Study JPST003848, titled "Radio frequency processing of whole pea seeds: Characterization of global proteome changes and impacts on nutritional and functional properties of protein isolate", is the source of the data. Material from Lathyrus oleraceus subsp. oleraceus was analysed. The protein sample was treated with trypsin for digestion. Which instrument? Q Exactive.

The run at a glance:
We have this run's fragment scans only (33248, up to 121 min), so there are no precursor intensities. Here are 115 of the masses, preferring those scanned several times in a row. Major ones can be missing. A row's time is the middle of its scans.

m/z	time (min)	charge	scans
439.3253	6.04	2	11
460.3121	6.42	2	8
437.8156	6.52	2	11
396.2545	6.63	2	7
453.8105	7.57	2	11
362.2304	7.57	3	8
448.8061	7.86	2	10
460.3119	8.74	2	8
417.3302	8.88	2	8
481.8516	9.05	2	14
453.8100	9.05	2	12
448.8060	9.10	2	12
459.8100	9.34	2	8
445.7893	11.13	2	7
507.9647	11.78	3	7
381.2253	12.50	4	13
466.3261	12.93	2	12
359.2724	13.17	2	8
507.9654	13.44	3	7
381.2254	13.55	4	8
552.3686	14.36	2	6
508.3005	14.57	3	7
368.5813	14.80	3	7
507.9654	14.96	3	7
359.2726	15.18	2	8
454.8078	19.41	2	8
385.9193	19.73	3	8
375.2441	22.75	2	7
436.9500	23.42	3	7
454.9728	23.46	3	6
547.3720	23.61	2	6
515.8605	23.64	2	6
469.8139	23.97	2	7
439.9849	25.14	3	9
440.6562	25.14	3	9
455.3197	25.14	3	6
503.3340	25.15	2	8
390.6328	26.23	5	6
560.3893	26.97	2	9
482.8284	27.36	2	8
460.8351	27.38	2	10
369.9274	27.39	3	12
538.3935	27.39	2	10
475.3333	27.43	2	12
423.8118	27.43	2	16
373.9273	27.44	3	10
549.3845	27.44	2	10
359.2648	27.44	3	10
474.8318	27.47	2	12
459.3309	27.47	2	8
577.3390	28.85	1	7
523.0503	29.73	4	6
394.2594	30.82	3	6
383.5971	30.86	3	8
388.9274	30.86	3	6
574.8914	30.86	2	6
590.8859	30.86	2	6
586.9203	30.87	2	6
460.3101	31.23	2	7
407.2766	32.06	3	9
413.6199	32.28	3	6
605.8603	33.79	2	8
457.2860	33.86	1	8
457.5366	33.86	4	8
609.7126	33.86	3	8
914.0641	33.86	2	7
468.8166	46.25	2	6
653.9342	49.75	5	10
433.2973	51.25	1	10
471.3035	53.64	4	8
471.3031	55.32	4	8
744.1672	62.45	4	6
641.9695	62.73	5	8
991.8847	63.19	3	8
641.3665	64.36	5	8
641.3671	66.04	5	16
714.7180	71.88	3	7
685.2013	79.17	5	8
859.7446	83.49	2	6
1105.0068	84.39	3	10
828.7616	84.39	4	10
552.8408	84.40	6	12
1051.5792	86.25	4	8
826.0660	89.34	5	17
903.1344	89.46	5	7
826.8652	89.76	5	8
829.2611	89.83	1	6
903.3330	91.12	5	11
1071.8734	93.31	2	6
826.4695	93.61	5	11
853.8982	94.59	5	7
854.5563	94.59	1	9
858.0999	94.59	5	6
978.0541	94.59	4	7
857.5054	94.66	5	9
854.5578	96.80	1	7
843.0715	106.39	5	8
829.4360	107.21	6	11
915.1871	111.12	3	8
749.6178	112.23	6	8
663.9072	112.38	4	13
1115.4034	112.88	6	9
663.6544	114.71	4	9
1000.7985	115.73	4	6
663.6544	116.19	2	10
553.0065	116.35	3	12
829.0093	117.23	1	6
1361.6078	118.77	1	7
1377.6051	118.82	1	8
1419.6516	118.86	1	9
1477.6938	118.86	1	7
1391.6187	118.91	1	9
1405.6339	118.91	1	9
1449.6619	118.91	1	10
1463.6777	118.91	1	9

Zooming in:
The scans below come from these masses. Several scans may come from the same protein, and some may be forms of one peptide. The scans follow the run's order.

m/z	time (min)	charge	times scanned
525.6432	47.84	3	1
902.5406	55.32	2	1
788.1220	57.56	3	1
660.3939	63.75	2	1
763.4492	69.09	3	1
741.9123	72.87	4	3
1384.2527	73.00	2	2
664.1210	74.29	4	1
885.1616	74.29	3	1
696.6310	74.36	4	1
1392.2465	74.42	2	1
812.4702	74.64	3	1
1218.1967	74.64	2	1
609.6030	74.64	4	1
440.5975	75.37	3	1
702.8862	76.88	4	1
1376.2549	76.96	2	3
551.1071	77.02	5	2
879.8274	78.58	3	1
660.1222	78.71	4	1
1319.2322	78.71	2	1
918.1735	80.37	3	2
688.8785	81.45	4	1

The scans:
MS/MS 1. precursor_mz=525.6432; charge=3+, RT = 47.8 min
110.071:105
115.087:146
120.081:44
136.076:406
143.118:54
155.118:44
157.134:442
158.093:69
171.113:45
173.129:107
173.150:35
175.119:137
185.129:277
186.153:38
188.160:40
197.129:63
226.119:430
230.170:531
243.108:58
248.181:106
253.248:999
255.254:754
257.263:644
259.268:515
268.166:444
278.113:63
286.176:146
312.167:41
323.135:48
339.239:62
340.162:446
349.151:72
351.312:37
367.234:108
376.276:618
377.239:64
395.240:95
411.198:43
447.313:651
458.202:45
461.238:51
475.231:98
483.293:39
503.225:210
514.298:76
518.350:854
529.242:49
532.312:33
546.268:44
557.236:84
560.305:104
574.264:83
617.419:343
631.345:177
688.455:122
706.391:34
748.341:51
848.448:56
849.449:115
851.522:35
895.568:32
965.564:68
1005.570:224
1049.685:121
Candidates, best first: {"ALTVPQNYAVAAK(tmt)": "99%"}
Labelled peaks:
136.076	immonium Y
157.134	a(2)
185.129	b(2)
230.170	tag ion
268.166	b(3)-H2O
286.176	b(3)
340.162	int. PQN
349.151	int. NYA
367.234	b(4)-H2O
376.276	y(1)
447.313	y(2)
503.225	int. PQNY
518.350	y(3)
574.264	int. PQNYA
617.419	y(4)
688.455	y(5)
706.391	b(7)-H2O
851.522	y(6)
965.564	y(7)

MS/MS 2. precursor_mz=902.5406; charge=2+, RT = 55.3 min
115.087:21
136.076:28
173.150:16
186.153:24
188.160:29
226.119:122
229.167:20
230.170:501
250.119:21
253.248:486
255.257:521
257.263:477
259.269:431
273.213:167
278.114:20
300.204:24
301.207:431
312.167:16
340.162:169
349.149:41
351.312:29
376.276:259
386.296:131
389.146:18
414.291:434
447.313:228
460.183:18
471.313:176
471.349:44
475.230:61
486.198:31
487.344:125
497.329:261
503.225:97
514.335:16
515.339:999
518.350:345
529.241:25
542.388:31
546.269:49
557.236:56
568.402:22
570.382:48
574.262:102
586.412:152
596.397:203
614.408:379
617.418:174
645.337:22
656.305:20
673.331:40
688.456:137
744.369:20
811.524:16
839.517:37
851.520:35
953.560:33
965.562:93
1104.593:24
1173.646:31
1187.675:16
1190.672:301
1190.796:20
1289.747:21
Relative to scan 1, the neutral mass is about 229.16 Da heavier. The peaks in common include that scan's y(1), y(2), y(3), y(4), y(5), y(6) and y(7). Shifted by that mass: scan 1's b(2) to 414.291, b(3) to 515.339.
Candidates, best first: {"(tmt)-ALTVPQNYAVAAK(tmt)": "99%"}
Labelled peaks:
136.076	immonium Y
226.119	int. PQ
230.170	tag ion
250.119	int. NY-CO
273.213	a(1)
278.114	int. NY
301.207	b(1)
340.162	int. PQN
349.149	int. NYA
376.276	y(1)
386.296	a(2)
414.291	b(2)
447.313	y(2)
487.344	a(3)
497.329	b(3)-H2O
503.225	int. PQNY
515.339	b(3)
518.350	y(3)
574.262	int. PQNYA
586.412	a(4)
596.397	b(4)-H2O
614.408	b(4)
617.418	y(4)
673.331	int. PQNYAV
688.456	y(5)
811.524	a(6)
839.517	b(6)
851.520	y(6)
953.560	b(7)
965.562	y(7)
1173.646	y(9)-NH3
1190.672	y(9)
1289.747	y(10)

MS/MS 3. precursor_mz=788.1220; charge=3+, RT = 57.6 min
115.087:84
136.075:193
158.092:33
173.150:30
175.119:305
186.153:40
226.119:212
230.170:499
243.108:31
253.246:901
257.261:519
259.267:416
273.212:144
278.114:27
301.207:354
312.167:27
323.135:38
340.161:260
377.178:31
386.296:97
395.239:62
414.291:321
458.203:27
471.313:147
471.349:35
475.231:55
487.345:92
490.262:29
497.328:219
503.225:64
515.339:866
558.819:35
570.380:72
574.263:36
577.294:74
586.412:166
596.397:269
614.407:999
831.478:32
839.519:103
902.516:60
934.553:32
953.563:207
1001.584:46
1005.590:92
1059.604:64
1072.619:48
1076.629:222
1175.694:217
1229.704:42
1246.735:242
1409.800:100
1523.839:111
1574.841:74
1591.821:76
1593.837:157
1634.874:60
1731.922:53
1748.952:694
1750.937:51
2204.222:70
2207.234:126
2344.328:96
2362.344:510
Against scan 2, the neutral mass is about 558.28 Da heavier. Recurring here: that scan's b(1), b(2), b(3), b(4), b(6) and b(7). Shifted by that mass: that scan's y(1) to 934.553 (y(6) here), y(2) to 1005.590 (y(7) here), y(3) to 1076.629 (y(8) here), y(4) to 1175.694 (y(9) here), y(5) to 1246.735 (y(10) here).
Candidates, best first: {"(tmt)-ALTVPQNYAVAAK(tmt)SLSDR": "99%"}
Labelled peaks:
136.075	immonium Y
158.092	y(1)-NH3
175.119	y(1)
226.119	int. PQ
230.170	tag ion
243.108	int. QN
273.212	a(1)
278.114	int. NY
301.207	b(1)
340.161	int. PQN
377.178	y(3)
386.296	a(2)
414.291	b(2)
487.345	a(3)
490.262	y(4)
497.328	b(3)-H2O
503.225	int. PQNY
515.339	b(3)
574.263	int. PQNYA
577.294	y(5)
586.412	a(4)
596.397	b(4)-H2O
614.407	b(4)
839.519	b(6)
934.553	y(6)
953.563	b(7)
1005.590	y(7)
1059.604	y(8)-NH3
1076.629	y(8)
1175.694	y(9)
1229.704	y(10)-NH3
1246.735	y(10)
1409.800	y(11)
1523.839	y(12)
1634.874	y(13)-NH3
1731.922	y(14)-NH3
1748.952	y(14)
2362.344	p

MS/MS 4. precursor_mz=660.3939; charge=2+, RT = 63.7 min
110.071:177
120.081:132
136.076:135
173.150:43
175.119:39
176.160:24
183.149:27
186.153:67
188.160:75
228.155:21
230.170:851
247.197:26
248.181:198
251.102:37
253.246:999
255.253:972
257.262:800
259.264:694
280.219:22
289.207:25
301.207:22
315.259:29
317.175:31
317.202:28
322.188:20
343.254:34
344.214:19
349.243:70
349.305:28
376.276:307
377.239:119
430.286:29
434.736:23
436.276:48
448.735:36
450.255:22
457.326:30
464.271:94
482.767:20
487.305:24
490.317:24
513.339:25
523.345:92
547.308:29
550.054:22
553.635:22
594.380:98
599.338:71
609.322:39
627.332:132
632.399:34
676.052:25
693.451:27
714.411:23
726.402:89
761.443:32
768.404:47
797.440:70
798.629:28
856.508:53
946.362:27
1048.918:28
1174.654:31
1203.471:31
Candidates, best first: {"(tmt)-FSYVAFK(tmt)": "99%"}
Labelled peaks:
120.081	immonium F
136.076	immonium Y
230.170	tag ion
349.243	a(1)
376.276	y(1)
377.239	b(1)
436.276	a(2)
464.271	b(2)
523.345	y(2)
594.380	y(3)
599.338	a(3)
609.322	b(3)-H2O
627.332	b(3)
693.451	y(4)
726.402	b(4)
797.440	b(5)
856.508	y(5)

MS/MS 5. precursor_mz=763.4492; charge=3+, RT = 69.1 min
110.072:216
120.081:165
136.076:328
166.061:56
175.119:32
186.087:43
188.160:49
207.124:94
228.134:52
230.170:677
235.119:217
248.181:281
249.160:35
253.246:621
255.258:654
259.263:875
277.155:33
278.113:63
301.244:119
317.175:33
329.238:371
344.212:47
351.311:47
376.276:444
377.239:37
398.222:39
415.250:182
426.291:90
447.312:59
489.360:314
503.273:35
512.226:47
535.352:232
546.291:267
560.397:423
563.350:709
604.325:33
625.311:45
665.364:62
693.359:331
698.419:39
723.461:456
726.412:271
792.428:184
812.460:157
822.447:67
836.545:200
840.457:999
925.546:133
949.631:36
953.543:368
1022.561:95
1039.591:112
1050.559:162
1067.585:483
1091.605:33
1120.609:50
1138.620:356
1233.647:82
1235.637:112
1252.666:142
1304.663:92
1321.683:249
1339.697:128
Candidates, best first: {"(tmt)-VPHYNLNANSIIYALK(tmt)": "99%"}
Labelled peaks:
110.072	immonium H
136.076	immonium Y
186.087	int. NA
207.124	int. PH-CO
228.134	int. NL
230.170	tag ion
235.119	int. PH
249.160	int. IY-CO
277.155	int. IY
278.113	int. YN
301.244	a(1)
329.238	b(1)
376.276	y(1)
426.291	b(2)
489.360	y(2)
512.226	int. PHYN
535.352	a(3)
560.397	y(3)
563.350	b(3)
625.311	int. PHYNL
698.419	a(4)
723.461	y(4)
726.412	b(4)
812.460	a(5)
822.447	b(5)-H2O
836.545	y(5)
840.457	b(5)
925.546	a(6)
949.631	y(6)
953.543	b(6)
1039.591	a(7)
1050.559	b(7)-NH3
1067.585	b(7)
1120.609	b(8)-H2O
1138.620	b(8)
1235.637	b(9)-NH3
1252.666	b(9)
1321.683	b(10)-H2O
1339.697	b(10)

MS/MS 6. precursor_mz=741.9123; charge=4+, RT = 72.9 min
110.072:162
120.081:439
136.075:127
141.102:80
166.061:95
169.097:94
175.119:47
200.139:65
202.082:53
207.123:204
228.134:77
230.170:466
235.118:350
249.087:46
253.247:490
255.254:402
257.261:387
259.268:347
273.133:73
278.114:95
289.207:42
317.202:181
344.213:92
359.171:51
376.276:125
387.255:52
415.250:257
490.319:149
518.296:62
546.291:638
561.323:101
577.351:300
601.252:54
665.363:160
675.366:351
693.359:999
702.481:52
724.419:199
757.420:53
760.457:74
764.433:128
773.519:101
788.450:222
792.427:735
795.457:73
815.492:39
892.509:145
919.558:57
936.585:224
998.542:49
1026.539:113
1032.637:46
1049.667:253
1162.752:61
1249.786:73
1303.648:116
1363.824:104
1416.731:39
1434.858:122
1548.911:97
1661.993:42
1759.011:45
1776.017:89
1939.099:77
Candidates, best first: {"(tmt)-NAMFVPHYNLNANSIIYALK(tmt)GR": "99%"}
Labelled peaks:
110.072	immonium H
120.081	immonium F
136.075	immonium Y
175.119	y(1)
200.139	int. NL-CO
202.082	int. NS
207.123	int. PH-CO
228.134	int. NL
230.170	tag ion
235.118	int. PH
278.114	int. YN
344.213	b(1)
387.255	a(2)
415.250	b(2)
518.296	a(3)
546.291	b(3)
665.363	a(4)
693.359	b(4)
702.481	y(4)
764.433	a(5)
773.519	y(5)
792.427	b(5)
919.558	y(6)-NH3
936.585	y(6)
998.542	a(7)
1026.539	b(7)
1032.637	y(7)-NH3
1049.667	y(7)
1162.752	y(8)
1249.786	y(9)
1303.648	b(9)
1363.824	y(10)
1416.731	b(10)
1434.858	y(11)
1548.911	y(12)
1661.993	y(13)
1759.011	y(14)-NH3
1939.099	y(15)

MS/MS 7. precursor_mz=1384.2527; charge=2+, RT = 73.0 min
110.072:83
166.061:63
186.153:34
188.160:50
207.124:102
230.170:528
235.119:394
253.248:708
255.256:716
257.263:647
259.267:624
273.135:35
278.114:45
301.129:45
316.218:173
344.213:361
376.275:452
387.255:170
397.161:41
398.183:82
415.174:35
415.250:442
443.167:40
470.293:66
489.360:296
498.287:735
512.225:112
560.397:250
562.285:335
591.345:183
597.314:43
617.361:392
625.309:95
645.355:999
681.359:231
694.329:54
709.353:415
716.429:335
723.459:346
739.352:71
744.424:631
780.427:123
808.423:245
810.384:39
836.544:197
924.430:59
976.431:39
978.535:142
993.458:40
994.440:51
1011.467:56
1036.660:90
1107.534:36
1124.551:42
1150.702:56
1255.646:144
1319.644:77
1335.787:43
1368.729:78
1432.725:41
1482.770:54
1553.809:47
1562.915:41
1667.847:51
Relative to scan 5, this peptide measures about 479.17 Da heavier. Recurring here: scan 5's y(1), y(2), y(3), y(4) and y(5). Moved by the same mass: that scan's b(5) to 1319.644 (b(9) here), b(6) to 1432.725 (b(10) here).
Candidates, best first: {"(tmt)-NAM(ox)FVPHYNLNANSIIYALK(tmt)": "99%"}
Labelled peaks:
110.072	immonium H
230.170	tag ion
316.218	a(1)
344.213	b(1)
376.275	y(1)
387.255	a(2)
398.183	int. PHY
415.174	int. HYN
415.250	b(2)
489.360	y(2)
498.287	b(3)-CH4SO
512.225	int. PHYN
560.397	y(3)
562.285	b(3)
625.309	int. PHYNL
645.355	b(4)-CH4SO
681.359	a(4)
709.353	b(4)
716.429	y(11)-NH3++
723.459	y(4)
739.352	int. PHYNLN
744.424	b(5)-CH4SO
780.427	a(5)
808.423	b(5)
836.544	y(5)
978.535	b(7)-CH4SO
1036.660	y(7)
1150.702	y(8)
1255.646	b(9)-CH4SO
1319.644	b(9)
1335.787	y(10)
1368.729	b(10)-CH4SO
1432.725	b(10)
1482.770	b(11)-CH4SO
1553.809	b(12)-CH4SO
1562.915	y(12)
1667.847	b(13)-CH4SO

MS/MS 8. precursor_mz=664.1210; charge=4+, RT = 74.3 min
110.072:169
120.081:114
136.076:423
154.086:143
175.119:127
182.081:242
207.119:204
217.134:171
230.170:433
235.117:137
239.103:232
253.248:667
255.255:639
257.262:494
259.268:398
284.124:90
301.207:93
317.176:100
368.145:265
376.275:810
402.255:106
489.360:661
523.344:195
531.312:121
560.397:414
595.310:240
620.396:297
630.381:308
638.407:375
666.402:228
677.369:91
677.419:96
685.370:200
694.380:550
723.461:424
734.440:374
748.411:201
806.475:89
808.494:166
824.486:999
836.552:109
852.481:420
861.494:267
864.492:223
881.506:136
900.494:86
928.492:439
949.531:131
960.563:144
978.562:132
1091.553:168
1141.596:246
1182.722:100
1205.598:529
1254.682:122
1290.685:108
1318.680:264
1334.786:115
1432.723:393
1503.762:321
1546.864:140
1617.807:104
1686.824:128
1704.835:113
Against scan 7, the neutral mass is about 114.04 Da lighter. Shared peaks include scan 7's y(1), y(2), y(3), y(4) and y(5). Shifted by that mass: scan 7's b(2) to 301.207 (b(1) here), b(4) to 595.310 (b(3) here), b(5) to 694.380 (b(4) here), b(9) to 1205.598 (b(8) here), b(10) to 1318.680 (b(9) here).
Candidates, best first: {"(tmt)-AM(ox)FVPHYNLNANSIIYALK(tmt)": "99%"}
Labelled peaks:
110.072	immonium H
120.081	immonium F
136.076	immonium Y
230.170	tag ion
301.207	b(1)
376.275	y(1)
489.360	y(2)
531.312	b(3)-CH4SO
560.397	y(3)
595.310	b(3)
630.381	b(4)-CH4SO
694.380	b(4)
723.461	y(4)
836.552	y(5)
864.492	b(6)-CH4SO
900.494	a(6)
928.492	b(6)
1091.553	b(7)
1141.596	b(8)-CH4SO
1205.598	b(8)
1254.682	b(9)-CH4SO
1290.685	a(9)
1318.680	b(9)
1432.723	b(10)
1503.762	b(11)
1617.807	b(12)
1686.824	b(13)-H2O
1704.835	b(13)

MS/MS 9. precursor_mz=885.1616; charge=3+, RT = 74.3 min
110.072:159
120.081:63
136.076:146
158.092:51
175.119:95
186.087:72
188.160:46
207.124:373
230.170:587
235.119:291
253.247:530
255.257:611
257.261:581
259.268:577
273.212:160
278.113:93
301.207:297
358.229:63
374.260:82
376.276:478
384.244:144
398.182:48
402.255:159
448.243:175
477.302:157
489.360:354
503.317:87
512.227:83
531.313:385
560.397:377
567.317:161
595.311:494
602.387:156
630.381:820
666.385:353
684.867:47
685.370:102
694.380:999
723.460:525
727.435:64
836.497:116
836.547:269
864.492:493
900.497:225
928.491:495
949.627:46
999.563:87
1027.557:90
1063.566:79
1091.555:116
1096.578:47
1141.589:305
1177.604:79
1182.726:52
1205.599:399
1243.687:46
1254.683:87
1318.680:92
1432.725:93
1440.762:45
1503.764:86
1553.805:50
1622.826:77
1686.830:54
The same neutral mass as scan 8, at another charge and at about the same time. Recurring here: that scan's b(9), b(10), b(11), y(1), y(2), y(3), y(4) and y(5).
Candidates, best first: {"(tmt)-AM(ox)FVPHYNLNANSIIYALK(tmt)": "99%"}
Labelled peaks:
110.072	immonium H
120.081	immonium F
136.076	immonium Y
158.092	int. NA-CO
186.087	int. NA
207.124	int. PH-CO
230.170	tag ion
235.119	int. PH
273.212	a(1)
278.113	int. YN
301.207	b(1)
376.276	y(1)
384.244	b(2)-CH4SO
398.182	int. PHY
448.243	b(2)
489.360	y(2)
512.227	int. PHYN
531.313	b(3)-CH4SO
560.397	y(3)
567.317	a(3)
595.311	b(3)
630.381	b(4)-CH4SO
666.385	a(4)
694.380	b(4)
723.460	y(4)
727.435	b(5)-CH4SO
836.547	y(5)
864.492	b(6)-CH4SO
900.497	a(6)
928.491	b(6)
949.627	y(6)
1027.557	b(7)-CH4SO
1063.566	a(7)
1091.555	b(7)
1177.604	a(8)
1205.599	b(8)
1254.683	b(9)-CH4SO
1318.680	b(9)
1432.725	b(10)
1503.764	b(11)
1553.805	b(12)-CH4SO
1686.830	b(13)-H2O

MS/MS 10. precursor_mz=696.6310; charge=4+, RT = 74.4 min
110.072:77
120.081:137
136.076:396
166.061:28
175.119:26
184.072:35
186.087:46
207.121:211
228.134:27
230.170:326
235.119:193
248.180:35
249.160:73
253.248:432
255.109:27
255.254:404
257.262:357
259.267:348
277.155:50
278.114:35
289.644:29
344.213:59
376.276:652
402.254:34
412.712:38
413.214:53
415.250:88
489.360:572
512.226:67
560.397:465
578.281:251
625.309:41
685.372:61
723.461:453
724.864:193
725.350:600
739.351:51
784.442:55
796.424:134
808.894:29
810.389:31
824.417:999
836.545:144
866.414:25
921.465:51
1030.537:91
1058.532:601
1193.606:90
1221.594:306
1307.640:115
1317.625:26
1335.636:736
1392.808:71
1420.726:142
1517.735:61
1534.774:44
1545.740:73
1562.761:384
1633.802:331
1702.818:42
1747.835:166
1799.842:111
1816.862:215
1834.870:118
Relative to scan 7, this peptide measures about 16.00 Da heavier. Recurring here: scan 7's b(1), b(2), y(1), y(2), y(3), y(4) and y(5). Moved by the same mass: that scan's b(3) to 578.281, b(4) to 725.350, b(5) to 824.417, b(9) to 1335.636.
Candidates, best first: {"(tmt)-NAM(diox)FVPHYNLNANSIIYALK(tmt)": "90%"}
Labelled peaks:
110.072	immonium H
120.081	immonium F
136.076	immonium Y
186.087	int. NA
228.134	int. NL
230.170	tag ion
235.119	int. PH
249.160	int. IY-CO
277.155	int. IY
278.114	int. YN
344.213	b(1)
376.276	y(1)
413.214	int. NLNA
415.250	b(2)
489.360	y(2)
512.226	int. PHYN
560.397	y(3)
578.281	b(3)
625.309	int. PHYNL
723.461	y(4)
724.864	b(10)++
725.350	b(4)
739.351	int. PHYNLN
796.424	a(5)
808.894	b(12)-NH3++
824.417	b(5)
836.545	y(5)
921.465	b(6)
1030.537	a(7)
1058.532	b(7)
1221.594	b(8)
1307.640	a(9)
1317.625	b(9)-H2O
1335.636	b(9)
1534.774	a(11)
1545.740	b(11)-NH3
1562.761	b(11)
1633.802	b(12)
1747.835	b(13)
1816.862	b(14)-H2O
1834.870	b(14)

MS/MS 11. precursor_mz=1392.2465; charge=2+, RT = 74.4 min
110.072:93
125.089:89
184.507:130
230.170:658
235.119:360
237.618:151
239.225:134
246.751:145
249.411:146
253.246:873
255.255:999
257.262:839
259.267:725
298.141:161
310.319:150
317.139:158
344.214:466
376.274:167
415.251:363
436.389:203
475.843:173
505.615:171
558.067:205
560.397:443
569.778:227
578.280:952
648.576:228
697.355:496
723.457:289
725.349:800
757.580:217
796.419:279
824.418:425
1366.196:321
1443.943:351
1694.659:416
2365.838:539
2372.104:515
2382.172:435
Candidates, best first: {"(tmt)-NAM(diox)FVPHYNLNANSIIYALK(tmt)": "40%"}
Labelled peaks:
110.072	immonium H
230.170	tag ion
344.214	b(1)
376.274	y(1)
415.251	b(2)
560.397	y(3)
578.280	b(3)
697.355	a(4)
723.457	y(4)
725.349	b(4)
796.419	a(5)
824.418	b(5)

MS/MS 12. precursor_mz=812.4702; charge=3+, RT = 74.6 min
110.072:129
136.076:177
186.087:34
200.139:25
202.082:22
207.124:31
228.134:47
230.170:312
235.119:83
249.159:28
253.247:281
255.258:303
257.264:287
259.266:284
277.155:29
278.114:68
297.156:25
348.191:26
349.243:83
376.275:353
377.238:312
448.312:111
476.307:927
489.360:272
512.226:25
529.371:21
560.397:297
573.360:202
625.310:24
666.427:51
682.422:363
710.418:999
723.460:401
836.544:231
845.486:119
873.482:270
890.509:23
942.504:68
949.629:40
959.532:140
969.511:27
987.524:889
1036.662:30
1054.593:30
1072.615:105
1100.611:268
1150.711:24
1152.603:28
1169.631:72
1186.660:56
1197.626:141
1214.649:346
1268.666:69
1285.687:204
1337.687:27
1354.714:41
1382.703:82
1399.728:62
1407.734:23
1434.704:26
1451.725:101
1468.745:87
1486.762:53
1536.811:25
Compared with scan 5, this peptide measures about 147.06 Da heavier. Shared peaks include that scan's y(1), y(2), y(3), y(4), y(5) and y(6). Moved by the same mass: scan 5's b(1) to 476.307 (b(2) here), b(2) to 573.360 (b(3) here), b(3) to 710.418 (b(4) here), b(4) to 873.482 (b(5) here), b(5) to 987.524 (b(6) here).
Candidates, best first: {"(tmt)-FVPHYNLNANSIIYALK(tmt)": "99%"}
Labelled peaks:
110.072	immonium H
136.076	immonium Y
186.087	int. NA
200.139	int. NL-CO
202.082	int. NS
207.124	int. PH-CO
228.134	int. NL
230.170	tag ion
235.119	int. PH
249.159	int. IY-CO
277.155	int. IY
278.114	int. YN
348.191	int. IYA
349.243	a(1)
376.275	y(1)
377.238	b(1)
448.312	a(2)
476.307	b(2)
489.360	y(2)
512.226	int. PHYN
560.397	y(3)
573.360	b(3)
625.310	int. PHYNL
682.422	a(4)
710.418	b(4)
723.460	y(4)
836.544	y(5)
845.486	a(5)
873.482	b(5)
949.629	y(6)
959.532	a(6)
969.511	b(6)-H2O
987.524	b(6)
1036.662	y(7)
1072.615	a(7)
1100.611	b(7)
1150.711	y(8)
1186.660	a(8)
1197.626	b(8)-NH3
1214.649	b(8)
1268.666	b(9)-NH3
1285.687	b(9)
1382.703	b(10)-NH3
1399.728	b(10)
1468.745	b(11)-H2O
1486.762	b(11)

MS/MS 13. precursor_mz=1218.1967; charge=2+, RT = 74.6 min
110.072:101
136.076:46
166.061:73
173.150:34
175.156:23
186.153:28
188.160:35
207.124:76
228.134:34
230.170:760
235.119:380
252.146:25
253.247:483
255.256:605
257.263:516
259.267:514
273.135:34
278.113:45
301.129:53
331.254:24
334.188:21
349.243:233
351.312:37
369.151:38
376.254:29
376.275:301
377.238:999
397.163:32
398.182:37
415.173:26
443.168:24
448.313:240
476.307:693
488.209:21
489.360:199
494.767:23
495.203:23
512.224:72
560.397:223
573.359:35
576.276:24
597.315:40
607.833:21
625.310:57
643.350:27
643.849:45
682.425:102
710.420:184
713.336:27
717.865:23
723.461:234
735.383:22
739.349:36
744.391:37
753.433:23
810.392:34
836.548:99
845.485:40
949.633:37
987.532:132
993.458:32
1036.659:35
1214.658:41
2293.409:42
Same neutral mass as scan 12, at another charge and at about the same time. Recurring here: scan 12's b(8), y(1), y(2), y(3), y(4), y(5), y(6) and y(7).
Candidates, best first: {"(tmt)-FVPHYNLNANSIIYALK(tmt)": "99%"}
Labelled peaks:
110.072	immonium H
136.076	immonium Y
207.124	int. PH-CO
228.134	int. NL
230.170	tag ion
235.119	int. PH
273.135	int. HY-CO
278.113	int. YN
301.129	int. HY
334.188	int. VPH
349.243	a(1)
376.275	y(1)
377.238	b(1)
398.182	int. PHY
415.173	int. HYN
448.313	a(2)
476.307	b(2)
489.360	y(2)
512.224	int. PHYN
560.397	y(3)
573.359	b(3)
607.833	b(8)++
625.310	int. PHYNL
643.350	b(9)++
682.425	a(4)
710.420	b(4)
723.461	y(4)
735.383	b(11)-NH3++
739.349	int. PHYNLN
836.548	y(5)
949.633	y(6)
987.532	b(6)
1036.659	y(7)
1214.658	b(8)

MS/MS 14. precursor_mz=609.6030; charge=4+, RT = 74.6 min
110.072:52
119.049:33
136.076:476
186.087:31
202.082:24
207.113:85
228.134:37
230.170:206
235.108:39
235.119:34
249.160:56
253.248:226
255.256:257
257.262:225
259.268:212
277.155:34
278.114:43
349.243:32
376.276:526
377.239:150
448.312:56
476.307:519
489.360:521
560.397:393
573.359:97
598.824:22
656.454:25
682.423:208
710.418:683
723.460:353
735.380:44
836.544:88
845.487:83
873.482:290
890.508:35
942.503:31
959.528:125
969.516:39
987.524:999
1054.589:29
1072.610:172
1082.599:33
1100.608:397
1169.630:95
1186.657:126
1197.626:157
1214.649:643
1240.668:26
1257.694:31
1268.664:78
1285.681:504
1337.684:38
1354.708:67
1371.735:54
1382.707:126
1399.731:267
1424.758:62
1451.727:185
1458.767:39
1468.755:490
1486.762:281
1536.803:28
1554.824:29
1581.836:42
Same neutral mass as scan 13, in a different charge state and at about the same time. The peaks in common include that scan's b(4), b(6), b(8), y(1), y(2), y(3), y(4) and y(5).
Candidates, best first: {"(tmt)-FVPHYNLNANSIIYALK(tmt)": "99%"}
Labelled peaks:
110.072	immonium H
136.076	immonium Y
186.087	int. NA
202.082	int. NS
207.113	int. YA-CO
228.134	int. NL
230.170	tag ion
235.108	int. YA
235.119	int. PH
249.160	int. IY-CO
277.155	int. IY
278.114	int. YN
349.243	a(1)
376.276	y(1)
377.239	b(1)
448.312	a(2)
476.307	b(2)
489.360	y(2)
560.397	y(3)
573.359	b(3)
598.824	b(8)-H2O++
682.423	a(4)
710.418	b(4)
723.460	y(4)
836.544	y(5)
845.487	a(5)
873.482	b(5)
959.528	a(6)
969.516	b(6)-H2O
987.524	b(6)
1072.610	a(7)
1082.599	b(7)-H2O
1100.608	b(7)
1186.657	a(8)
1197.626	b(8)-NH3
1214.649	b(8)
1257.694	a(9)
1268.664	b(9)-NH3
1285.681	b(9)
1371.735	a(10)
1382.707	b(10)-NH3
1399.731	b(10)
1458.767	a(11)
1468.755	b(11)-H2O
1486.762	b(11)
1581.836	b(12)-H2O

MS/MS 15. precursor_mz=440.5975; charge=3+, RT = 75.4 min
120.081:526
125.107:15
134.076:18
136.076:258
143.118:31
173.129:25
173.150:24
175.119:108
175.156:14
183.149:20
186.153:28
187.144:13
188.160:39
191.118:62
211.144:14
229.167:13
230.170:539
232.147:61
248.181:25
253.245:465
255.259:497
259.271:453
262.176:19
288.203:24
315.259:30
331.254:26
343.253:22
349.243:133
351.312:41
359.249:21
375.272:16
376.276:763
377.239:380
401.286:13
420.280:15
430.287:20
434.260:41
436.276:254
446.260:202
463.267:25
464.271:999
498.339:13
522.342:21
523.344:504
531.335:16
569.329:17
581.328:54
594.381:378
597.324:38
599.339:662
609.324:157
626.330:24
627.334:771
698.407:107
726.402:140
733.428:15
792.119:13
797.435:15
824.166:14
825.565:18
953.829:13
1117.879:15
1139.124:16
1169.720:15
The same neutral mass as scan 4, at another charge, but 12 min later. Recurring here: scan 4's b(1), b(2), b(3), b(4), b(5), y(1), y(2) and y(3).
Candidates, best first: {"(tmt)-FSYVAFK(tmt)": "99%"}
Labelled peaks:
120.081	immonium F
136.076	immonium Y
230.170	tag ion
262.176	y(2)++
349.243	a(1)
359.249	y(1)-NH3
376.276	y(1)
377.239	b(1)
436.276	a(2)
446.260	b(2)-H2O
463.267	y(6)-H2O++
464.271	b(2)
523.344	y(2)
594.381	y(3)
599.339	a(3)
609.324	b(3)-H2O
627.334	b(3)
698.407	a(4)
726.402	b(4)
797.435	b(5)

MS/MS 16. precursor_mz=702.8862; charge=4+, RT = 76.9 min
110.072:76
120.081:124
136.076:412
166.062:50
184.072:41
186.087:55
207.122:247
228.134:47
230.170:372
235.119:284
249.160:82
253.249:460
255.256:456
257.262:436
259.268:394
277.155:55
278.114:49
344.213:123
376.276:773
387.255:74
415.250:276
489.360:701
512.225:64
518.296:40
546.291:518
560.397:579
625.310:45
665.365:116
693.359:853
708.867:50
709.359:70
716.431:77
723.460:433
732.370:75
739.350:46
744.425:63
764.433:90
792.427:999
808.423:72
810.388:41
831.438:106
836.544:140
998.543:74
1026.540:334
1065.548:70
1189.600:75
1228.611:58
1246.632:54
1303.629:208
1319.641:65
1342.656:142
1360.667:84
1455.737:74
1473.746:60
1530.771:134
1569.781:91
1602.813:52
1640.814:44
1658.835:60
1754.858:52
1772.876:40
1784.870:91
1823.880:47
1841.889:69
Against scan 6, the neutral mass is about 156.10 Da lighter. Shared peaks include scan 6's b(1), b(2), b(3), b(4), b(5) and b(7).
Candidates, best first: {"(tmt)-NAMFVPHYNLNANSIIYALK(tmt)G": "99%"}
Labelled peaks:
110.072	immonium H
120.081	immonium F
136.076	immonium Y
230.170	tag ion
344.213	b(1)
387.255	a(2)
415.250	b(2)
512.225	int. PHYN
518.296	a(3)
546.291	b(3)
625.310	int. PHYNL
665.365	a(4)
693.359	b(4)
708.867	b(10)++
739.350	int. PHYNLN
764.433	a(5)
792.427	b(5)
998.543	a(7)
1026.540	b(7)
1189.600	b(8)
1530.771	b(11)
1784.870	b(14)-H2O

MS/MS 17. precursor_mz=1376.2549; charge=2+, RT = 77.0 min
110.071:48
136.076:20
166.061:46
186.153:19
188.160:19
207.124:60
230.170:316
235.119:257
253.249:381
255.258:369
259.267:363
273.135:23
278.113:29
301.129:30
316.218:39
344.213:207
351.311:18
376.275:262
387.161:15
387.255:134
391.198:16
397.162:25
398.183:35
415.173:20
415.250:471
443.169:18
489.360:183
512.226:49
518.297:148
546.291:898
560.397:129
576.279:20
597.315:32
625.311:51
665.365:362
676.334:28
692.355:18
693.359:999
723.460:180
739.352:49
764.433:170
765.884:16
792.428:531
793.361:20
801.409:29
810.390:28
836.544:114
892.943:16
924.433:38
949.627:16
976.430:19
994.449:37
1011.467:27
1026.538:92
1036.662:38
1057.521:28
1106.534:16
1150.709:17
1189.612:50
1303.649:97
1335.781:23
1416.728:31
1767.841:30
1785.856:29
Relative to scan 7, this peptide measures about 16.00 Da lighter. Recurring here: that scan's y(1), y(2), y(3), y(4), y(5), y(7), y(8) and y(10). Moved by the same mass: scan 7's b(3) to 546.291, b(4) to 693.359, b(5) to 792.428, b(9) to 1303.649, b(10) to 1416.728.
Candidates, best first: {"(tmt)-NAMFVPHYNLNANSIIYALK(tmt)": "99%"}
Labelled peaks:
110.071	immonium H
136.076	immonium Y
207.124	int. PH-CO
230.170	tag ion
235.119	int. PH
273.135	int. HY-CO
278.113	int. YN
301.129	int. HY
316.218	a(1)
344.213	b(1)
376.275	y(1)
387.161	int. NANS
387.255	a(2)
391.198	int. YNL
398.183	int. PHY
415.173	int. HYN
415.250	b(2)
489.360	y(2)
512.226	int. PHYN
518.297	a(3)
546.291	b(3)
560.397	y(3)
625.311	int. PHYNL
665.365	a(4)
676.334	b(4)-NH3
693.359	b(4)
723.460	y(4)
739.352	int. PHYNLN
764.433	a(5)
765.884	b(11)++
792.428	b(5)
801.409	b(12)++
836.544	y(5)
892.943	b(14)-H2O++
949.627	y(6)
1026.538	b(7)
1036.662	y(7)
1150.709	y(8)
1189.612	b(8)
1303.649	b(9)
1335.781	y(10)
1416.728	b(10)
1785.856	b(14)-NH3

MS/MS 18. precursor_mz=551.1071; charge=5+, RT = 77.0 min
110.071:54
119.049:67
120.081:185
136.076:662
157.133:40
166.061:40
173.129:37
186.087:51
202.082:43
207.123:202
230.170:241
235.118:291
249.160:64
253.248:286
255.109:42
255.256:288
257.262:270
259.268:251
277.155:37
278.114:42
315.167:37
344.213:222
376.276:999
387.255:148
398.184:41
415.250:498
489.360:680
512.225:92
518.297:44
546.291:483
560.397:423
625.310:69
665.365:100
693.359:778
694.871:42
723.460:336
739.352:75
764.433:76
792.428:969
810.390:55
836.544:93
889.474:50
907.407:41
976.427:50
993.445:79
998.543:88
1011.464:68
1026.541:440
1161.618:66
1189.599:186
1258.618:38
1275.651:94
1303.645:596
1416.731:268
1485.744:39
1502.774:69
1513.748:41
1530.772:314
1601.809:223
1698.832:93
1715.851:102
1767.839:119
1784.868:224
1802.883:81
Same neutral mass as scan 17, at another charge and at about the same time. The peaks in common include scan 17's b(8), b(9), b(10), y(1), y(2), y(3), y(4) and y(5).
Candidates, best first: {"(tmt)-NAMFVPHYNLNANSIIYALK(tmt)": "99%"}
Labelled peaks:
110.071	immonium H
120.081	immonium F
136.076	immonium Y
186.087	int. NA
202.082	int. NS
207.123	int. PH-CO
230.170	tag ion
235.118	int. PH
249.160	int. IY-CO
277.155	int. IY
278.114	int. YN
315.167	int. NSI
344.213	b(1)
376.276	y(1)
387.255	a(2)
398.184	int. PHY
415.250	b(2)
489.360	y(2)
512.225	int. PHYN
518.297	a(3)
546.291	b(3)
560.397	y(3)
625.310	int. PHYNL
665.365	a(4)
693.359	b(4)
723.460	y(4)
739.352	int. PHYNLN
764.433	a(5)
792.428	b(5)
836.544	y(5)
889.474	b(6)
998.543	a(7)
1026.541	b(7)
1189.599	b(8)
1275.651	a(9)
1303.645	b(9)
1416.731	b(10)
1502.774	a(11)
1513.748	b(11)-NH3
1530.772	b(11)
1601.809	b(12)
1698.832	b(13)-NH3
1715.851	b(13)
1784.868	b(14)-H2O
1802.883	b(14)

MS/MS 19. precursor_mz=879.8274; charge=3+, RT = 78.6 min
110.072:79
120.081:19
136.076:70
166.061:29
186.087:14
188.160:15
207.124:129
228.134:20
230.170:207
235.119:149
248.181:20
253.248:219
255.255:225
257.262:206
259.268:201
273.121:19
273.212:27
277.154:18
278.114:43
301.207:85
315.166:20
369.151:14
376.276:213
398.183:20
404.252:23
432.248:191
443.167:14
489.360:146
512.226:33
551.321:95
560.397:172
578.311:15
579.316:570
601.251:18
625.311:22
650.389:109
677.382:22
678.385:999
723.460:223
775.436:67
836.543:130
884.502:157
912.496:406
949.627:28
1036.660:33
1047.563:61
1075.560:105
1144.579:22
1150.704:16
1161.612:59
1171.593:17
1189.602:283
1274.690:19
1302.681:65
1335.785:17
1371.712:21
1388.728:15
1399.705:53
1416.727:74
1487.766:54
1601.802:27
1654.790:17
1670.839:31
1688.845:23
Compared with scan 8, the neutral mass is about 15.99 Da lighter. The peaks in common include scan 8's b(1), y(1), y(2), y(3), y(4) and y(5). Shifted by that mass: scan 8's b(3) to 579.316, b(4) to 678.385, b(6) to 912.496, b(7) to 1075.560, b(8) to 1189.602.
Candidates, best first: {"(tmt)-AMFVPHYNLNANSIIYALK(tmt)": "99%"}
Labelled peaks:
110.072	immonium H
120.081	immonium F
136.076	immonium Y
186.087	int. NA
207.124	int. PH-CO
228.134	int. NL
230.170	tag ion
235.119	int. PH
273.121	int. ANS
273.212	a(1)
277.154	int. IY
278.114	int. YN
301.207	b(1)
315.166	int. NSI
376.276	y(1)
398.183	int. PHY
404.252	a(2)
432.248	b(2)
489.360	y(2)
512.226	int. PHYN
551.321	a(3)
560.397	y(3)
579.316	b(3)
625.311	int. PHYNL
650.389	a(4)
678.385	b(4)
723.460	y(4)
775.436	b(5)
836.543	y(5)
884.502	a(6)
912.496	b(6)
949.627	y(6)
1036.660	y(7)
1047.563	a(7)
1075.560	b(7)
1150.704	y(8)
1161.612	a(8)
1171.593	b(8)-H2O
1189.602	b(8)
1274.690	a(9)
1302.681	b(9)
1335.785	y(10)
1388.728	a(10)
1399.705	b(10)-NH3
1416.727	b(10)
1487.766	b(11)
1601.802	b(12)
1670.839	b(13)-H2O
1688.845	b(13)

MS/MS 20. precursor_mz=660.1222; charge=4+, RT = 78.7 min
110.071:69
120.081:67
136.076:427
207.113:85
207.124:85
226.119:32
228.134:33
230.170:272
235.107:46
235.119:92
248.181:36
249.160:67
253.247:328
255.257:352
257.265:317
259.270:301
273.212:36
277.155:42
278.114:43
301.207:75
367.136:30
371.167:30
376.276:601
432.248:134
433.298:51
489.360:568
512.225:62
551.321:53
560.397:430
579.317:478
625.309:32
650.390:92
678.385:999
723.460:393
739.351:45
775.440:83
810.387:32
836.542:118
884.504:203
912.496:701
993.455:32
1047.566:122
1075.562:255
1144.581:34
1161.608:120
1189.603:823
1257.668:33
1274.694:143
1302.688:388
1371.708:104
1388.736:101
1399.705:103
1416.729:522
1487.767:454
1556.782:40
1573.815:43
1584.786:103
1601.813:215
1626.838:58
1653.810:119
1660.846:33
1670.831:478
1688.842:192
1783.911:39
Same neutral mass as scan 19, at another charge and at about the same time. Shared peaks include scan 19's b(11), b(12), b(13), y(1), y(2), y(3), y(4) and y(5).
Candidates, best first: {"(tmt)-AMFVPHYNLNANSIIYALK(tmt)": "99%"}
Labelled peaks:
110.071	immonium H
120.081	immonium F
136.076	immonium Y
207.113	int. YA-CO
207.124	int. PH-CO
228.134	int. NL
230.170	tag ion
235.107	int. YA
235.119	int. PH
249.160	int. IY-CO
273.212	a(1)
277.155	int. IY
278.114	int. YN
301.207	b(1)
376.276	y(1)
432.248	b(2)
489.360	y(2)
512.225	int. PHYN
551.321	a(3)
560.397	y(3)
579.317	b(3)
625.309	int. PHYNL
650.390	a(4)
678.385	b(4)
723.460	y(4)
739.351	int. PHYNLN
775.440	b(5)
836.542	y(5)
884.504	a(6)
912.496	b(6)
1047.566	a(7)
1075.562	b(7)
1161.608	a(8)
1189.603	b(8)
1274.694	a(9)
1302.688	b(9)
1388.736	a(10)
1399.705	b(10)-NH3
1416.729	b(10)
1487.767	b(11)
1573.815	a(12)
1584.786	b(12)-NH3
1601.813	b(12)
1660.846	a(13)
1670.831	b(13)-H2O
1688.842	b(13)
1783.911	b(14)-H2O

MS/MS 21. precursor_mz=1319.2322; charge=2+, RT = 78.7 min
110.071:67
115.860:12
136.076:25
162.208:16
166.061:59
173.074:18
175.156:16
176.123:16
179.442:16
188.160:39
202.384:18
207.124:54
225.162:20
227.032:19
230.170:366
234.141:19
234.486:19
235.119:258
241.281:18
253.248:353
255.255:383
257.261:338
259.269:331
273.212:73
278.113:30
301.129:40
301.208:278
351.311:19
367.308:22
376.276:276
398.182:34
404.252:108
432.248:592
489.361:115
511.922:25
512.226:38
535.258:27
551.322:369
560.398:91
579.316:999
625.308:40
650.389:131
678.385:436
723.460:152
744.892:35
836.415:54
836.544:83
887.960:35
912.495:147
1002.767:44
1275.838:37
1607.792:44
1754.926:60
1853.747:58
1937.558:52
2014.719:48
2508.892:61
The same neutral mass as scan 20, in a different charge state and at about the same time. Recurring here: that scan's b(3), b(4), b(6), y(1), y(2), y(3), y(4) and y(5).
Candidates, best first: {"(tmt)-AMFVPHYNLNANSIIYALK(tmt)": "99%"}
Labelled peaks:
110.071	immonium H
136.076	immonium Y
207.124	int. PH-CO
230.170	tag ion
235.119	int. PH
273.212	a(1)
278.113	int. YN
301.129	int. HY
301.208	b(1)
376.276	y(1)
398.182	int. PHY
404.252	a(2)
432.248	b(2)
489.361	y(2)
512.226	int. PHYN
551.322	a(3)
560.398	y(3)
579.316	b(3)
625.308	int. PHYNL
650.389	a(4)
678.385	b(4)
723.460	y(4)
836.415	b(13)-NH3++
836.544	y(5)
912.495	b(6)

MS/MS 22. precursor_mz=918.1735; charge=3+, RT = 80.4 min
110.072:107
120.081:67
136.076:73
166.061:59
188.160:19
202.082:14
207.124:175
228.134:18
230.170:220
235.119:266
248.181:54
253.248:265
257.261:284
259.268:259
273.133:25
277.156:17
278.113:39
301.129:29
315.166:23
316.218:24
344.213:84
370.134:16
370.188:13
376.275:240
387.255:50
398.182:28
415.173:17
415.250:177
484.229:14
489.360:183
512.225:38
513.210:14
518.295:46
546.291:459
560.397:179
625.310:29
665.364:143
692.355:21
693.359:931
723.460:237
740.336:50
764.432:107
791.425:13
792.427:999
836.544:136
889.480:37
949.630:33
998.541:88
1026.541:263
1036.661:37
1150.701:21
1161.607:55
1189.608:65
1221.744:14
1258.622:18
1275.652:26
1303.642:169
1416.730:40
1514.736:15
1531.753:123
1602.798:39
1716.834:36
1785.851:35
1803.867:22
Relative to scan 18, the neutral mass is about 1.00 Da heavier. Recurring here: scan 18's b(8), b(9), b(10), y(1), y(2), y(3), y(4) and y(5). Shifted by that mass: that scan's b(11) to 1531.753, b(12) to 1602.798, b(13) to 1716.834, b(14) to 1803.867.
Candidates, best first: {"(tmt)-NAMFVPHYNLN(deam)ANSIIYALK(tmt)": "99%"}
Labelled peaks:
110.072	immonium H
120.081	immonium F
136.076	immonium Y
202.082	int. NS
207.124	int. PH-CO
228.134	int. NL
230.170	tag ion
235.119	int. PH
273.133	int. HY-CO
277.156	int. IY
278.113	int. YN
301.129	int. HY
315.166	int. NSI
316.218	a(1)
344.213	b(1)
376.275	y(1)
387.255	a(2)
398.182	int. PHY
415.173	int. HYN
415.250	b(2)
489.360	y(2)
512.225	int. PHYN
518.295	a(3)
546.291	b(3)
560.397	y(3)
625.310	int. PHYNL
665.364	a(4)
693.359	b(4)
723.460	y(4)
740.336	int. PHYNLN(deam)
764.432	a(5)
792.427	b(5)
836.544	y(5)
889.480	b(6)
949.630	y(6)
998.541	a(7)
1026.541	b(7)
1036.661	y(7)
1150.701	y(8)
1161.607	a(8)
1189.608	b(8)
1221.744	y(9)
1275.652	a(9)
1303.642	b(9)
1416.730	b(10)
1514.736	b(11)-NH3
1531.753	b(11)
1602.798	b(12)
1716.834	b(13)
1785.851	b(14)-H2O
1803.867	b(14)

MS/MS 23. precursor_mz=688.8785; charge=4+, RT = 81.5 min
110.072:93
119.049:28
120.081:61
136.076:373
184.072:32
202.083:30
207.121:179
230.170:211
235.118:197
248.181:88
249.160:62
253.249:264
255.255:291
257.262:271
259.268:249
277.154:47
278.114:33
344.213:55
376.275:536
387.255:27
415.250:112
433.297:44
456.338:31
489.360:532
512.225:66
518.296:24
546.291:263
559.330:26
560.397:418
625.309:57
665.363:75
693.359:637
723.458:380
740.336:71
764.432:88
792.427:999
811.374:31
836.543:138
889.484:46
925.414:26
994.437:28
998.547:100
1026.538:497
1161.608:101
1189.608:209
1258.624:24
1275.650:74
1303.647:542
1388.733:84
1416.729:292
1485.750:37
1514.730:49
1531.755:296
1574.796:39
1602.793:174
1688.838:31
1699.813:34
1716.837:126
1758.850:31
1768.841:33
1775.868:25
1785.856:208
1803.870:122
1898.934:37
Same neutral mass as scan 22, in a different charge state. Shared peaks include scan 22's b(12), b(13), b(14), y(1), y(2), y(3), y(4) and y(5).
Candidates, best first: {"(tmt)-NAMFVPHYNLN(deam)ANSIIYALK(tmt)": "95%"}
Labelled peaks:
110.072	immonium H
120.081	immonium F
136.076	immonium Y
184.072	int. NS-H2O
202.083	int. NS
230.170	tag ion
235.118	int. PH
249.160	int. IY-CO
277.154	int. IY
278.114	int. YN
344.213	b(1)
376.275	y(1)
387.255	a(2)
415.250	b(2)
489.360	y(2)
512.225	int. PHYN
518.296	a(3)
546.291	b(3)
560.397	y(3)
625.309	int. PHYNL
665.363	a(4)
693.359	b(4)
723.458	y(4)
740.336	int. PHYNLN(deam)
764.432	a(5)
792.427	b(5)
836.543	y(5)
889.484	b(6)
998.547	a(7)
1026.538	b(7)
1161.608	a(8)
1189.608	b(8)
1275.650	a(9)
1303.647	b(9)
1388.733	a(10)
1416.729	b(10)
1514.730	b(11)-NH3
1531.755	b(11)
1574.796	a(12)
1602.793	b(12)
1688.838	a(13)
1699.813	b(13)-NH3
1716.837	b(13)
1775.868	a(14)
1785.856	b(14)-H2O
1803.870	b(14)
1898.934	b(15)-H2O

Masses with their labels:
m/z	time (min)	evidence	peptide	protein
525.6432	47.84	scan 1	ALTVPQNYAVAAK(tmt)	LEGA2 (or a close relative)
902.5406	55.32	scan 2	(tmt)-ALTVPQNYAVAAK(tmt)	LEGA2 (or a close relative)
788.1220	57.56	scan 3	(tmt)-ALTVPQNYAVAAK(tmt)SLSDR	LEGA2 (or a close relative)
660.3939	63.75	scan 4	(tmt)-FSYVAFK(tmt)	LEGA2 (or a close relative)
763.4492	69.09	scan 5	(tmt)-VPHYNLNANSIIYALK(tmt)	LEGA2 (or a close relative)
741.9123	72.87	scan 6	(tmt)-NAMFVPHYNLNANSIIYALK(tmt)GR	LEGA2 (or a close relative)
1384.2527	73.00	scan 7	(tmt)-NAM(ox)FVPHYNLNANSIIYALK(tmt)	LEGA2 (or a close relative)
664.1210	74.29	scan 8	(tmt)-AM(ox)FVPHYNLNANSIIYALK(tmt)	LEGA2 (or a close relative)
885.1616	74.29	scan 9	(tmt)-AM(ox)FVPHYNLNANSIIYALK(tmt)	LEGA2 (or a close relative)
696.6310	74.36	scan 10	(tmt)-NAM(diox)FVPHYNLNANSIIYALK(tmt)	LEGA2 (or a close relative)
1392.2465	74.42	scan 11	(tmt)-NAM(diox)FVPHYNLNANSIIYALK(tmt) (only a guess)	LEGA2 (or a close relative), if the peptide is right
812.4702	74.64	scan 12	(tmt)-FVPHYNLNANSIIYALK(tmt)	LEGA2 (or a close relative)
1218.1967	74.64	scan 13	(tmt)-FVPHYNLNANSIIYALK(tmt)	LEGA2 (or a close relative)
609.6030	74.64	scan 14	(tmt)-FVPHYNLNANSIIYALK(tmt)	LEGA2 (or a close relative)
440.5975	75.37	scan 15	(tmt)-FSYVAFK(tmt)	LEGA2 (or a close relative)
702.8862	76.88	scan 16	(tmt)-NAMFVPHYNLNANSIIYALK(tmt)G	LEGA2 (or a close relative)
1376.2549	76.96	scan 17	(tmt)-NAMFVPHYNLNANSIIYALK(tmt)	LEGA2 (or a close relative)
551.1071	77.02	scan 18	(tmt)-NAMFVPHYNLNANSIIYALK(tmt)	LEGA2 (or a close relative)
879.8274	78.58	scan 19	(tmt)-AMFVPHYNLNANSIIYALK(tmt)	LEGA2 (or a close relative)
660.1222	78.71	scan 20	(tmt)-AMFVPHYNLNANSIIYALK(tmt)	LEGA2 (or a close relative)
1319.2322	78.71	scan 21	(tmt)-AMFVPHYNLNANSIIYALK(tmt)	LEGA2 (or a close relative)
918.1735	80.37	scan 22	(tmt)-NAMFVPHYNLN(deam)ANSIIYALK(tmt)	LEGA2 (or a close relative)
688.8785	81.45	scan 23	(tmt)-NAMFVPHYNLN(deam)ANSIIYALK(tmt)	LEGA2 (or a close relative)

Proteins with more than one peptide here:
- Scans 1, 2, 3, 4, 5, 6, 7, 8, 9, 10, 12, 13, 14, 15, 16, 17, 18, 19, 20, 21, 22 and 23: 9 peptides of Legumin A2 (LEGA2, P15838). These scans cover residues 392-413 and 436-460 of its 520 residues. Each could also come from a close relative. Scan 11 may belong here too.